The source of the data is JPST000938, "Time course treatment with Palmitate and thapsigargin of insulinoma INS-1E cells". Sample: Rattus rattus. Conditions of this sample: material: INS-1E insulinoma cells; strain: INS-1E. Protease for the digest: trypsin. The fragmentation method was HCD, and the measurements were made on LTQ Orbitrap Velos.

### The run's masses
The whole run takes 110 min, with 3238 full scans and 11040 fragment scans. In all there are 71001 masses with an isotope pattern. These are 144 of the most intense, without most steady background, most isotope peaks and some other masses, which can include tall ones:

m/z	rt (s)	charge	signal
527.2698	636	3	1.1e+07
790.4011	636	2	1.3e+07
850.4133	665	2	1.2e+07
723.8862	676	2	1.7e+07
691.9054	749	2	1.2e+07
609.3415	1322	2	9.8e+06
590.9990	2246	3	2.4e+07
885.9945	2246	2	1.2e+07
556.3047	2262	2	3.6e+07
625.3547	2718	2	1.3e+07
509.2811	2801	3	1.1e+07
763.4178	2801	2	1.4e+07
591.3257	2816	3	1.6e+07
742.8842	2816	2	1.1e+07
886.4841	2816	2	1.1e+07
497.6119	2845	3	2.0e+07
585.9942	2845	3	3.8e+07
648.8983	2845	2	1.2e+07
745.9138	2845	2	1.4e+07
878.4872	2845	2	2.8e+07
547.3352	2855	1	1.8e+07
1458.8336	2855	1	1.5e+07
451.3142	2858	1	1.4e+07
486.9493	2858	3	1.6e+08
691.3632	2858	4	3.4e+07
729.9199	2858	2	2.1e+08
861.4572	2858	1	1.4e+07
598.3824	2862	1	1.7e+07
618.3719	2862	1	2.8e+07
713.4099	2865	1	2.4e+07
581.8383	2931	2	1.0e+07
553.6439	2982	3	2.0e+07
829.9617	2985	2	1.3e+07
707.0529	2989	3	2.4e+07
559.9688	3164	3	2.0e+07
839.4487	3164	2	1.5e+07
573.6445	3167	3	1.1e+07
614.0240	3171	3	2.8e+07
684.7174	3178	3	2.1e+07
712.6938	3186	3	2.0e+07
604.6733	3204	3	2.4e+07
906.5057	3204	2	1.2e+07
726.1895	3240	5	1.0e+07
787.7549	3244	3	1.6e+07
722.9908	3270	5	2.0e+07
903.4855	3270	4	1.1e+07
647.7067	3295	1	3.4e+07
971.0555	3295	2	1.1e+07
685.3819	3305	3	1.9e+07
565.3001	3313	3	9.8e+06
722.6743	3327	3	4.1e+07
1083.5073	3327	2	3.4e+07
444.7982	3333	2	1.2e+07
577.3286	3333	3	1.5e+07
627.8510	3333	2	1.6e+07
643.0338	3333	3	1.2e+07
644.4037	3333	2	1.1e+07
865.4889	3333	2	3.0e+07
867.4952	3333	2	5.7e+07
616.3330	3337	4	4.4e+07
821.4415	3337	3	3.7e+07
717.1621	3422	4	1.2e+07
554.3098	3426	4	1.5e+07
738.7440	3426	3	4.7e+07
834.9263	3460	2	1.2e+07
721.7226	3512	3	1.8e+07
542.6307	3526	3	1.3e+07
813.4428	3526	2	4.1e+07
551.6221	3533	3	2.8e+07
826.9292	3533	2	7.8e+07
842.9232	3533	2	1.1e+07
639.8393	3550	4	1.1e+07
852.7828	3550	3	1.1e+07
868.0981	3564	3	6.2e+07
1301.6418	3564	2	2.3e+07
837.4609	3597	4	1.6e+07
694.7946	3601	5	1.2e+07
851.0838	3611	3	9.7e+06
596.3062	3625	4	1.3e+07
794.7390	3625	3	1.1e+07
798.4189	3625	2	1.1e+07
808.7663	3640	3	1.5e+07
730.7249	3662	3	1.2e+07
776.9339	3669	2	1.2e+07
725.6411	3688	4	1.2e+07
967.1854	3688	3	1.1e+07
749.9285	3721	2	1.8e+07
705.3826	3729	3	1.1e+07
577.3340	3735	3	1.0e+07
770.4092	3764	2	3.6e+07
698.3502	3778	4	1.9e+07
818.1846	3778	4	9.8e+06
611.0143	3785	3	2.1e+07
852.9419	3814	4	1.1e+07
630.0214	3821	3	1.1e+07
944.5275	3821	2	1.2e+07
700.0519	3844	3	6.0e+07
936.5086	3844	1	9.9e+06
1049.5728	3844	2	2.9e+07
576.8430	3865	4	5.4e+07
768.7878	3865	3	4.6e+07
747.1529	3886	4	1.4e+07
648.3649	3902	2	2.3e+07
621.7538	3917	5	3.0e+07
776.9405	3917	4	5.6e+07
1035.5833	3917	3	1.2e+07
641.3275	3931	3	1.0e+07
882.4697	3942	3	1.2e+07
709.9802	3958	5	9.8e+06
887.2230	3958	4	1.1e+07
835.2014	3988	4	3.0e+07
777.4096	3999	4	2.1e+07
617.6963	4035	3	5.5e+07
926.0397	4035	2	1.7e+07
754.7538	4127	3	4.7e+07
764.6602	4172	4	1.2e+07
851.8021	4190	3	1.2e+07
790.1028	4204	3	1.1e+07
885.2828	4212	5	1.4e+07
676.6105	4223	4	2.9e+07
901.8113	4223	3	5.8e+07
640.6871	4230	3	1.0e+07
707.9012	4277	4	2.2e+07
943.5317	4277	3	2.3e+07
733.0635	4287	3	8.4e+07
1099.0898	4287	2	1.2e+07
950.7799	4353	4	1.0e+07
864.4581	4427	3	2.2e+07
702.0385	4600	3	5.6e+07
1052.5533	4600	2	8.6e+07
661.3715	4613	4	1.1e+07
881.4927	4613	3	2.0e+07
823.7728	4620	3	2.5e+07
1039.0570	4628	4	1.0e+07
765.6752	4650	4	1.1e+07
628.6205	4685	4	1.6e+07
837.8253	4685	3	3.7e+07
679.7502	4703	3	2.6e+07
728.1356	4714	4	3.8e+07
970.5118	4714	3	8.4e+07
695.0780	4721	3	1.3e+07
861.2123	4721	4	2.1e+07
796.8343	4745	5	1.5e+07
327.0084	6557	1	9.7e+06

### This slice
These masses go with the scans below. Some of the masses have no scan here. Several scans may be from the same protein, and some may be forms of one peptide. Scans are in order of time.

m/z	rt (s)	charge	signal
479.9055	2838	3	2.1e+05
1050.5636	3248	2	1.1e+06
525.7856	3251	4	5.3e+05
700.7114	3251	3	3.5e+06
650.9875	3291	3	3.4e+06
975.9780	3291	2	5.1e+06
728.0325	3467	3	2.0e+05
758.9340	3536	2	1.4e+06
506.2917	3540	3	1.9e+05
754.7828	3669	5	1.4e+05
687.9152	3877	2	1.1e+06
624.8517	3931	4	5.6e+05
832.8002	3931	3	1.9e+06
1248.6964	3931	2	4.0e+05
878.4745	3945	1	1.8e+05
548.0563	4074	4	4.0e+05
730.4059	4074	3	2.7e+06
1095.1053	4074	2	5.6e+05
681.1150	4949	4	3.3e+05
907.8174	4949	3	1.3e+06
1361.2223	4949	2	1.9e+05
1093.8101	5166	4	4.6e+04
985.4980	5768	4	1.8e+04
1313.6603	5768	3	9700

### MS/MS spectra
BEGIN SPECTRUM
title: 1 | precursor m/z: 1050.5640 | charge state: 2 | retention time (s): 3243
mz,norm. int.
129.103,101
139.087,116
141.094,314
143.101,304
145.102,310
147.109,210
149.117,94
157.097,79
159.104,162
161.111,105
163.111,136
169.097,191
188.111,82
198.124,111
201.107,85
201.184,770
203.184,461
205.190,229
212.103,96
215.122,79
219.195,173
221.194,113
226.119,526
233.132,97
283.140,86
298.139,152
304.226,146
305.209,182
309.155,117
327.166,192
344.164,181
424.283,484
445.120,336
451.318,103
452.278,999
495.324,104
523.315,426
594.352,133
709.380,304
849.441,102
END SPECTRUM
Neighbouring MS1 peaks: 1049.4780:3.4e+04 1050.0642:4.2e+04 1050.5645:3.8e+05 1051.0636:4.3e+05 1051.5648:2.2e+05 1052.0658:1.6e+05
Matched peaks:
451.318: y1
452.278: b1
523.315: b2
594.352: b3
709.380: b4
849.441: b6-CH4SO
424.283: a1
495.324: a2
298.139: int. PAE
309.155: int. PQT-H2O
327.166: int. PQT
305.209: intact tag
Call: (+304.21)-FAADM(+15.99)GIPQTPAEK(+304.21), probable, 90%
Source protein: Isoaspartyl peptidase/L-asparaginase (Asrgl1, Q8VI04, Rattus norvegicus)

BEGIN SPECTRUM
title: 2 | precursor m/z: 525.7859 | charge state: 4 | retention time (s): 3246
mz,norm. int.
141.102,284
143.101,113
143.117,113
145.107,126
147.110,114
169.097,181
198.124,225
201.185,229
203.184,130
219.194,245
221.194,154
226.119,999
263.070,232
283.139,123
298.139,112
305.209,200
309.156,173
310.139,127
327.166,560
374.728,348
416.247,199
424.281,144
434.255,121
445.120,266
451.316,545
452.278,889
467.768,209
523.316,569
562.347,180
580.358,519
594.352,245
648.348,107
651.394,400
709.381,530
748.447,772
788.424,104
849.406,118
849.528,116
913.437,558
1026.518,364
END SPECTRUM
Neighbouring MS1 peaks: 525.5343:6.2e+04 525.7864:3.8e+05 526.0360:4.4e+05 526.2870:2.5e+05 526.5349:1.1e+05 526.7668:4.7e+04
The same neutral mass as scan 1, at another charge and at about the same time. Shared peaks include that scan's b1, b2, b3, b4 and y1.
Matched peaks:
451.316: y1
580.358: y2
651.394: y3
748.447: y4
374.728: y4++
452.278: b1
523.316: b2
594.352: b3
709.381: b4
913.437: b6
1026.518: b7
562.347: y2-H2O
416.247: y5-H2O++
424.281: a1
141.102: int. PA-CO
169.097: int. PA
198.124: int. PQ-CO
226.119: int. PQ
263.070: int. DM(+15.99)
298.139: int. PAE
309.156: int. PQT-H2O
327.166: int. PQT
305.209: intact tag
Call: (+304.21)-FAADM(+15.99)GIPQTPAEK(+304.21), secure, 99%
Source protein: Isoaspartyl peptidase/L-asparaginase (Asrgl1, Q8VI04, Rattus norvegicus)

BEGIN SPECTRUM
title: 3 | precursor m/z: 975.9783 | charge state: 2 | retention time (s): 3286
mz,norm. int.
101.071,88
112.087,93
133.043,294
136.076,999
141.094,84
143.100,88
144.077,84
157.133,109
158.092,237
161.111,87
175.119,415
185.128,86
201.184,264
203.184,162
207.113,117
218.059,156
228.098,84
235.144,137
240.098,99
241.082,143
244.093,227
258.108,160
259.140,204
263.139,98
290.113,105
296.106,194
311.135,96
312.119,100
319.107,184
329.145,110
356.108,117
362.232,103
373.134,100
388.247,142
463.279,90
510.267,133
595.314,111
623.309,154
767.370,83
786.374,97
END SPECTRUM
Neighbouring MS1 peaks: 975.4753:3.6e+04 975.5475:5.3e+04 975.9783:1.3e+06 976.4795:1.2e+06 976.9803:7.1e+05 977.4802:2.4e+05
Matched peaks:
175.119: y1
510.267: y4
767.370: y6
463.279: b2
623.309: b3
786.374: b4
158.092: y1-NH3
259.140: y2-NH3
595.314: a3
311.135: int. QEA-H2O
329.145: int. QEA
373.134: int. DQE
101.071: Q immonium
112.087: R-NH3 immonium
133.043: C(cam) immonium
136.076: Y immonium
Call: (+304.21)-TGC(+57.02)YVALDQEAYTR, probable, 90%
Source protein: Arachidonate--CoA ligase (Slc27a4, A6JTS4, Rattus norvegicus)

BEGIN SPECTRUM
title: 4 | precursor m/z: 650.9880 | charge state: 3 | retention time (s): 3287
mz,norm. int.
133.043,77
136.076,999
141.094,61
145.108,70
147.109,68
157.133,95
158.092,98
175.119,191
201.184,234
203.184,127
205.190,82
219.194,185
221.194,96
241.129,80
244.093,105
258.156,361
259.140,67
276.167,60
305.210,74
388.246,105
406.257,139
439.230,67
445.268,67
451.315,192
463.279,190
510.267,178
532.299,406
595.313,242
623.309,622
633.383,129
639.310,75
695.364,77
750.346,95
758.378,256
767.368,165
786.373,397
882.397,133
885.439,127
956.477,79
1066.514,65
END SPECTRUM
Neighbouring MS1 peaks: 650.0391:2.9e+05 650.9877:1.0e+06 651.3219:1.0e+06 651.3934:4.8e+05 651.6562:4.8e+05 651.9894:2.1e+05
The same neutral mass as scan 3, in a different charge state and at about the same time. Recurring here: that scan's b2, b3, b4, y1, y4 and y6.
Matched peaks:
175.119: y1
276.167: y2
439.230: y3
510.267: y4
639.310: y5
767.368: y6
882.397: y7
1066.514: y9
406.257: b1
463.279: b2
623.309: b3
786.373: b4
885.439: b5
956.477: b6
158.092: y1-NH3
258.156: y2-H2O
259.140: y2-NH3
750.346: y6-NH3
445.268: b2-H2O
595.313: a3
758.378: a4
244.093: int. DQ
133.043: C(cam) immonium
136.076: Y immonium
305.210: intact tag
Call: (+304.21)-TGC(+57.02)YVALDQEAYTR, secure, 99%
Source protein: Arachidonate--CoA ligase (Slc27a4, A6JTS4, Rattus norvegicus)

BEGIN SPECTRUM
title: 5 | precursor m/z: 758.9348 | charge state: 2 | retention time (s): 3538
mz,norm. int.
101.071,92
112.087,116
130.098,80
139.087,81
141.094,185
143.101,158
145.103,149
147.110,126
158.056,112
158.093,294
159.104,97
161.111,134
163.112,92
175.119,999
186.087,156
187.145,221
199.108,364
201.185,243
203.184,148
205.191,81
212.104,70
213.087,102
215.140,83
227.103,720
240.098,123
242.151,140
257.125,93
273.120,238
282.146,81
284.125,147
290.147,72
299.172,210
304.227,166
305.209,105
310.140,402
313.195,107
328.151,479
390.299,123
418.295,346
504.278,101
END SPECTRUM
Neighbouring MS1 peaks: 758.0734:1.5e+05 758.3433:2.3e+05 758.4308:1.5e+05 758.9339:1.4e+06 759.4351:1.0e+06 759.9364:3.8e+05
Matched peaks:
175.119: y1
290.147: y2
504.278: y4
418.295: b1
158.093: y1-NH3
273.120: y2-NH3
390.299: a1
257.125: int. QGA
299.172: int. LQG
310.140: int. PET-H2O
328.151: int. PET
101.071: Q immonium
112.087: R-NH3 immonium
305.209: intact tag
Call: (+304.21)-ILQGAPETLDR, probable, 90%
Source protein: Exopolyphosphatase PRUNE1 (Prune1, Q6AYG3, Rattus norvegicus)

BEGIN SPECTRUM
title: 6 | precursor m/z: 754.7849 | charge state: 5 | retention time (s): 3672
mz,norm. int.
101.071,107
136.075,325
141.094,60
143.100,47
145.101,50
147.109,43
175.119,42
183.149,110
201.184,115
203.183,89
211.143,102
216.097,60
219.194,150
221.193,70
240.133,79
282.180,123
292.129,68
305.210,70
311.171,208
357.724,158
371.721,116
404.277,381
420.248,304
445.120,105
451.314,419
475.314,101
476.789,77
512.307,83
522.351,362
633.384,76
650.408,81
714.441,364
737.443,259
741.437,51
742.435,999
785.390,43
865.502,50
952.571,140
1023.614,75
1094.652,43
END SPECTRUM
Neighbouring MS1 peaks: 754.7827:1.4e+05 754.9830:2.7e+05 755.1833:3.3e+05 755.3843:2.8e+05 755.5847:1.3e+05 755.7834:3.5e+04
Matched peaks:
451.314: y1
522.351: y2
650.408: y3
737.443: y4
865.502: y5
404.277: b1
475.314: b2
742.435: b5
952.571: b7
1023.614: b8
1094.652: b9
633.384: y3-NH3
714.441: a5
183.149: int. LP-CO
211.143: int. LP
216.097: int. QS
282.180: int. PLA
292.129: int. QY
101.071: Q immonium
136.075: Y immonium
305.210: intact tag
Call: (+304.21)-VAD(-18.01)GLPLAASM(+15.99)QEDEQSGRDLQQYQSQAK(+304.21), uncertain, 40% / something else, uncertain, 60%
Source protein: Vesicle-trafficking protein SEC22b (Sec22b, Q4KM74, Rattus norvegicus), if the peptide is right

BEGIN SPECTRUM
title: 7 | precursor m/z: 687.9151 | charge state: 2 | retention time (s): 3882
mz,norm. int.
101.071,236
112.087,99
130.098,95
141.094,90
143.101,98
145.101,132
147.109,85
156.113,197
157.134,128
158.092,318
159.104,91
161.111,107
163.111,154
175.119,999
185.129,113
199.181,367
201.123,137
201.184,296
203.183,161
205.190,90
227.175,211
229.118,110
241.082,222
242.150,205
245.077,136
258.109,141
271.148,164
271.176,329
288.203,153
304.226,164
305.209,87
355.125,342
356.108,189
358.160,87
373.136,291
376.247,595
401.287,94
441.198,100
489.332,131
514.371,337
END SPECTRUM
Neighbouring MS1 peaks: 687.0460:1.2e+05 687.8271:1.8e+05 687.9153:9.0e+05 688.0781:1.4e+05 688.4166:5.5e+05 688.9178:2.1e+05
Matched peaks:
175.119: y1
288.203: y2
401.287: y3
514.371: y4
376.247: b1
489.332: b2
158.092: y1-NH3
271.176: y2-NH3
355.125: int. QED-H2O
358.160: int. EDI
373.136: int. QED
101.071: Q immonium
112.087: R-NH3 immonium
305.209: intact tag
Call: (+304.21)-ALQEDILLR, secure, 99%
Source protein: Dystonin (Dst, A0A8I5ZQD4, Rattus norvegicus)

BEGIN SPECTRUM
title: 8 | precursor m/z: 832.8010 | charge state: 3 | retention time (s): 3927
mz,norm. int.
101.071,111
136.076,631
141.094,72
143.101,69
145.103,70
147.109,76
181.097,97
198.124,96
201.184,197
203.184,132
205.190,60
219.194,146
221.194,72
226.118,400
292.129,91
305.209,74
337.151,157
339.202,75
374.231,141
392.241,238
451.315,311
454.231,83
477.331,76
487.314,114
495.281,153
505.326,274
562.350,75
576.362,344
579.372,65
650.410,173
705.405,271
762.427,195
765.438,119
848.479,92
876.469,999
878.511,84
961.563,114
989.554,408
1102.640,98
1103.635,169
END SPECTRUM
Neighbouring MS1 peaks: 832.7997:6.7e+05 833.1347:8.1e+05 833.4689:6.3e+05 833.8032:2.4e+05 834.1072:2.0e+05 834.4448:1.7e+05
Matched peaks:
451.315: y1
579.372: y2
650.410: y3
765.438: y4
878.511: y5
1103.635: y7
392.241: b1
505.326: b2
576.362: b3
705.405: b4
762.427: b5
876.469: b6
989.554: b7
1102.640: b8
562.350: y2-NH3
495.281: y6-NH3++
487.314: b2-H2O
477.331: a2
848.479: a6
961.563: a7
198.124: int. QP-CO
226.118: int. QP
292.129: int. YQ
339.202: int. PQL
454.231: int. PQLD
101.071: Q immonium
136.076: Y immonium
305.209: intact tag
Call: (+304.21)-SLAEGNLLYQPQLDAQK(+304.21), secure, 99%
Source protein: VPS37B subunit of ESCRT-I (Vps37b, D3ZU64, Rattus norvegicus)

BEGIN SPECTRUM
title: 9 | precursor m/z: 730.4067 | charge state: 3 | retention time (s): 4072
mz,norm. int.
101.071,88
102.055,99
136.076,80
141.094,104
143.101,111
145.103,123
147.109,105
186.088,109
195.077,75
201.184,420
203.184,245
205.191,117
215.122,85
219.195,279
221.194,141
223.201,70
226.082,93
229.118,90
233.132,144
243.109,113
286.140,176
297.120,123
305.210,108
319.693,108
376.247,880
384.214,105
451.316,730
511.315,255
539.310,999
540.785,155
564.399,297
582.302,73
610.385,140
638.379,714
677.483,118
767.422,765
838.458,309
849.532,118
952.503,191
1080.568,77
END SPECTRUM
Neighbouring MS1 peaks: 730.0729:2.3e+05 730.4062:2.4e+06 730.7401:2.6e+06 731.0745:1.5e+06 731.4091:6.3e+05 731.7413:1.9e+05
Matched peaks:
451.316: y1
564.399: y2
677.483: y3
849.532: y5
376.247: b1
539.310: b2
638.379: b3
767.422: b4
838.458: b5
952.503: b6
1080.568: b7
511.315: a2
610.385: a3
186.088: int. AN
229.118: int. VE
243.109: int. NQ
286.140: int. LGD
101.071: Q immonium
102.055: E immonium
136.076: Y immonium
305.210: intact tag
Call: (+304.21)-AYVEANQM(+15.99)LGDLIK(+304.21), secure, 99%
Source protein: Pyruvate carboxylase, mitochondrial (Pc, P52873, Rattus norvegicus)

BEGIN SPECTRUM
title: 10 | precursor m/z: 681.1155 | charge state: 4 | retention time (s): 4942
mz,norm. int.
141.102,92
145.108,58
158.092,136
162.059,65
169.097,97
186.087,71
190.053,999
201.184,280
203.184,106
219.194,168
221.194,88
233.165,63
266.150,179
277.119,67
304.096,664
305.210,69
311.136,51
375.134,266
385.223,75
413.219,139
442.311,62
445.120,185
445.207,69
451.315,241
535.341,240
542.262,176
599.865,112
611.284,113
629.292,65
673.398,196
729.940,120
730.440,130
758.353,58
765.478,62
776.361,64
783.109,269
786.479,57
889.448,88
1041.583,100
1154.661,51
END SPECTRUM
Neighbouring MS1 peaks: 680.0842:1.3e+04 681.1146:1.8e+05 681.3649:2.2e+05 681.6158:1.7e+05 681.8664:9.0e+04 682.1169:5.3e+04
Matched peaks:
451.315: y1
442.311: y2++
535.341: y4++
599.865: y5++
673.398: y6++
729.940: y7++
786.479: y8++
1041.583: y12++
783.109: y15+++
190.053: b1
304.096: b2
375.134: b3
311.136: b3-CH4SO
162.059: a1
141.102: int. AP-CO
158.092: int. NA-CO
169.097: int. AP
186.087: int. NA
266.150: int. APP
277.119: int. FE
413.219: int. PPAF
445.207: int. PAFE
542.262: int. PPAFE
629.292: int. PPAFES
305.210: intact tag
730.440: y7++ M+1
Call: (+42.01)-M(+15.99)NAPPAFESFLLFEGEK(+304.21)K(+304.21), secure, 99%
Source protein: Polymerase (RNA) II (DNA directed) polypeptide J (Predicted) (Polr2j, A6J085, Rattus norvegicus)

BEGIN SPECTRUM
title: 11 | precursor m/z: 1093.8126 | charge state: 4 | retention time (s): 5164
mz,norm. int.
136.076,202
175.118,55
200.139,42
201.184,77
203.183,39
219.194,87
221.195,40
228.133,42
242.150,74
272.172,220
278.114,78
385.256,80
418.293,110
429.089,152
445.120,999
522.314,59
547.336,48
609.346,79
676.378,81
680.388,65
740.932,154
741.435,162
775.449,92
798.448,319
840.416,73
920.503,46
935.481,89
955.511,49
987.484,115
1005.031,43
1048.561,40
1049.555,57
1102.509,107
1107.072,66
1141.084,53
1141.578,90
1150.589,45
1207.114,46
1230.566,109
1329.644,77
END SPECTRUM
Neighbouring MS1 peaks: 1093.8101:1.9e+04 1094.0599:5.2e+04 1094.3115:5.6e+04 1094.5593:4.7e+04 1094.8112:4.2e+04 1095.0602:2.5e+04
Matched peaks:
175.118: y1
272.172: y2
385.256: y3
522.314: y4
609.346: y5
680.388: y6
840.416: y7
987.484: y8
1102.509: y9
1230.566: y10
1329.644: y11
418.293: b1
547.336: b2
676.378: b3
775.449: b4
935.481: b5
1048.561: b6
740.932: b7++
798.448: b8++
920.503: b10++
1005.031: b12-NH3++
1141.084: b15-H2O++
1141.578: b15-NH3++
200.139: int. NL-CO
228.133: int. NL
242.150: int. LQ
278.114: int. YN
136.076: Y immonium
741.435: b7++ M+1
Call: (+304.21)-LEEVC(+57.02)LK(+304.21)DPM(+15.99)SVADSLYNLQLVQDFC(+57.02)ASHLPR, secure, 99%
Source protein: Calmodulin regulated spectrin-associated protein family, member 3 (Camsap3, A0A8I6AHT4, Rattus norvegicus)

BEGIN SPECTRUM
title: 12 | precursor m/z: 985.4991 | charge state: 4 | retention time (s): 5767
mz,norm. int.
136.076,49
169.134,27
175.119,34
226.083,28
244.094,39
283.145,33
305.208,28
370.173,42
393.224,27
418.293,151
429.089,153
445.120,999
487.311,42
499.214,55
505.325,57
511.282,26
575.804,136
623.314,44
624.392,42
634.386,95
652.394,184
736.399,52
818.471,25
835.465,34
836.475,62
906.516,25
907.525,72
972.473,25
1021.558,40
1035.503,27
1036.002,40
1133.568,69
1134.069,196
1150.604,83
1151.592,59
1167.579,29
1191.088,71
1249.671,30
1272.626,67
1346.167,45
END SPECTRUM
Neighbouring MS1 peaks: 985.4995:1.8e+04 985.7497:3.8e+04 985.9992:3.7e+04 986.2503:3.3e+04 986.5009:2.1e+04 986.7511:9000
Matched peaks:
175.119: y1
393.224: y3
623.314: y5
736.399: y6
835.465: y7
906.516: y8
1167.579: y10
1035.503: y17++
1133.568: y19++
418.293: b1
505.325: b2
652.394: b3
836.475: b5
907.525: b6
1021.558: b7
1150.604: b8
1249.671: b9
1272.626: b19++
487.311: b2-H2O
634.386: b3-H2O
818.471: b5-H2O
624.392: a3
226.083: int. NE-H2O
244.094: int. NE
370.173: int. PSAN
499.214: int. PSANE
136.076: Y immonium
305.208: intact tag
1036.002: y17++ M+1
1151.592: b8 M+1
Call: (+304.21)-ISFPSANEVFYNPVQEFNRDLTC(+57.02)AVITEFAR, secure, 99%
Source protein: tRNA (guanine(26)-N(2))-dimethyltransferase (Trmt1, A0A140UHW6, Rattus norvegicus)

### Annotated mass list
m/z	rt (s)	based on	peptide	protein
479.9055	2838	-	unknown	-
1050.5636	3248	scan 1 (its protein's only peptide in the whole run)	(+304.21)-FAADM(+15.99)GIPQTPAEK(+304.21)	Asrgl1 (rests on one peptide)
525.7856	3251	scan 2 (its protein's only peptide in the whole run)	(+304.21)-FAADM(+15.99)GIPQTPAEK(+304.21)	Asrgl1 (rests on one peptide)
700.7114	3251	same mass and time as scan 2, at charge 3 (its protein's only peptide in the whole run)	(+304.21)-FAADM(+15.99)GIPQTPAEK(+304.21)	Asrgl1 (rests on one peptide)
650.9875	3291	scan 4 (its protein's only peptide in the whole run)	(+304.21)-TGC(+57.02)YVALDQEAYTR	Slc27a4 (rests on one peptide)
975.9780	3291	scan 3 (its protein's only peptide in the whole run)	(+304.21)-TGC(+57.02)YVALDQEAYTR	Slc27a4 (rests on one peptide)
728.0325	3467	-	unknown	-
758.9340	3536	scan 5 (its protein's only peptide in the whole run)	(+304.21)-ILQGAPETLDR	Prune1 (rests on one peptide)
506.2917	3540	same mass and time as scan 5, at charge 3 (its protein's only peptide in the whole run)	(+304.21)-ILQGAPETLDR	Prune1 (rests on one peptide)
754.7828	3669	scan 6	(+304.21)-VAD(-18.01)GLPLAASM(+15.99)QEDEQSGRDLQQYQSQAK(+304.21) (only a guess)	Sec22b, if the peptide is right
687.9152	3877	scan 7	(+304.21)-ALQEDILLR	Dst
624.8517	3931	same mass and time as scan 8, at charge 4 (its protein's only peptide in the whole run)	(+304.21)-SLAEGNLLYQPQLDAQK(+304.21)	Vps37b (rests on one peptide)
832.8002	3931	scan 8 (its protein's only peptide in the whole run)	(+304.21)-SLAEGNLLYQPQLDAQK(+304.21)	Vps37b (rests on one peptide)
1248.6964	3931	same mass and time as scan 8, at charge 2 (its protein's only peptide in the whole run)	(+304.21)-SLAEGNLLYQPQLDAQK(+304.21)	Vps37b (rests on one peptide)
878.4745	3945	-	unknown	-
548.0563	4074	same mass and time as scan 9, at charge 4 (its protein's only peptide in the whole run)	(+304.21)-AYVEANQM(+15.99)LGDLIK(+304.21)	Pc (rests on one peptide)
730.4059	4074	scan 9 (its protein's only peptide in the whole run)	(+304.21)-AYVEANQM(+15.99)LGDLIK(+304.21)	Pc (rests on one peptide)
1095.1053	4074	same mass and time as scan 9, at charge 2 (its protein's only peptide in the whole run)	(+304.21)-AYVEANQM(+15.99)LGDLIK(+304.21)	Pc (rests on one peptide)
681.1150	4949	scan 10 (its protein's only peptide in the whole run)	(+42.01)-M(+15.99)NAPPAFESFLLFEGEK(+304.21)K(+304.21)	Polr2j (rests on one peptide)
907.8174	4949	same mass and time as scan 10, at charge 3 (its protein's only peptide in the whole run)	(+42.01)-M(+15.99)NAPPAFESFLLFEGEK(+304.21)K(+304.21)	Polr2j (rests on one peptide)
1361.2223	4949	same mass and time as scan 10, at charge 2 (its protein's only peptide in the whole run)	(+42.01)-M(+15.99)NAPPAFESFLLFEGEK(+304.21)K(+304.21)	Polr2j (rests on one peptide)
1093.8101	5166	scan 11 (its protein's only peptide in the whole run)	(+304.21)-LEEVC(+57.02)LK(+304.21)DPM(+15.99)SVADSLYNLQLVQDFC(+57.02)ASHLPR	Camsap3 (rests on one peptide)
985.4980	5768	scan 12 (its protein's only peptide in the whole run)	(+304.21)-ISFPSANEVFYNPVQEFNRDLTC(+57.02)AVITEFAR	Trmt1 (rests on one peptide)
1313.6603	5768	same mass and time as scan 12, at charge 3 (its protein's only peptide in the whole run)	(+304.21)-ISFPSANEVFYNPVQEFNRDLTC(+57.02)AVITEFAR	Trmt1 (rests on one peptide)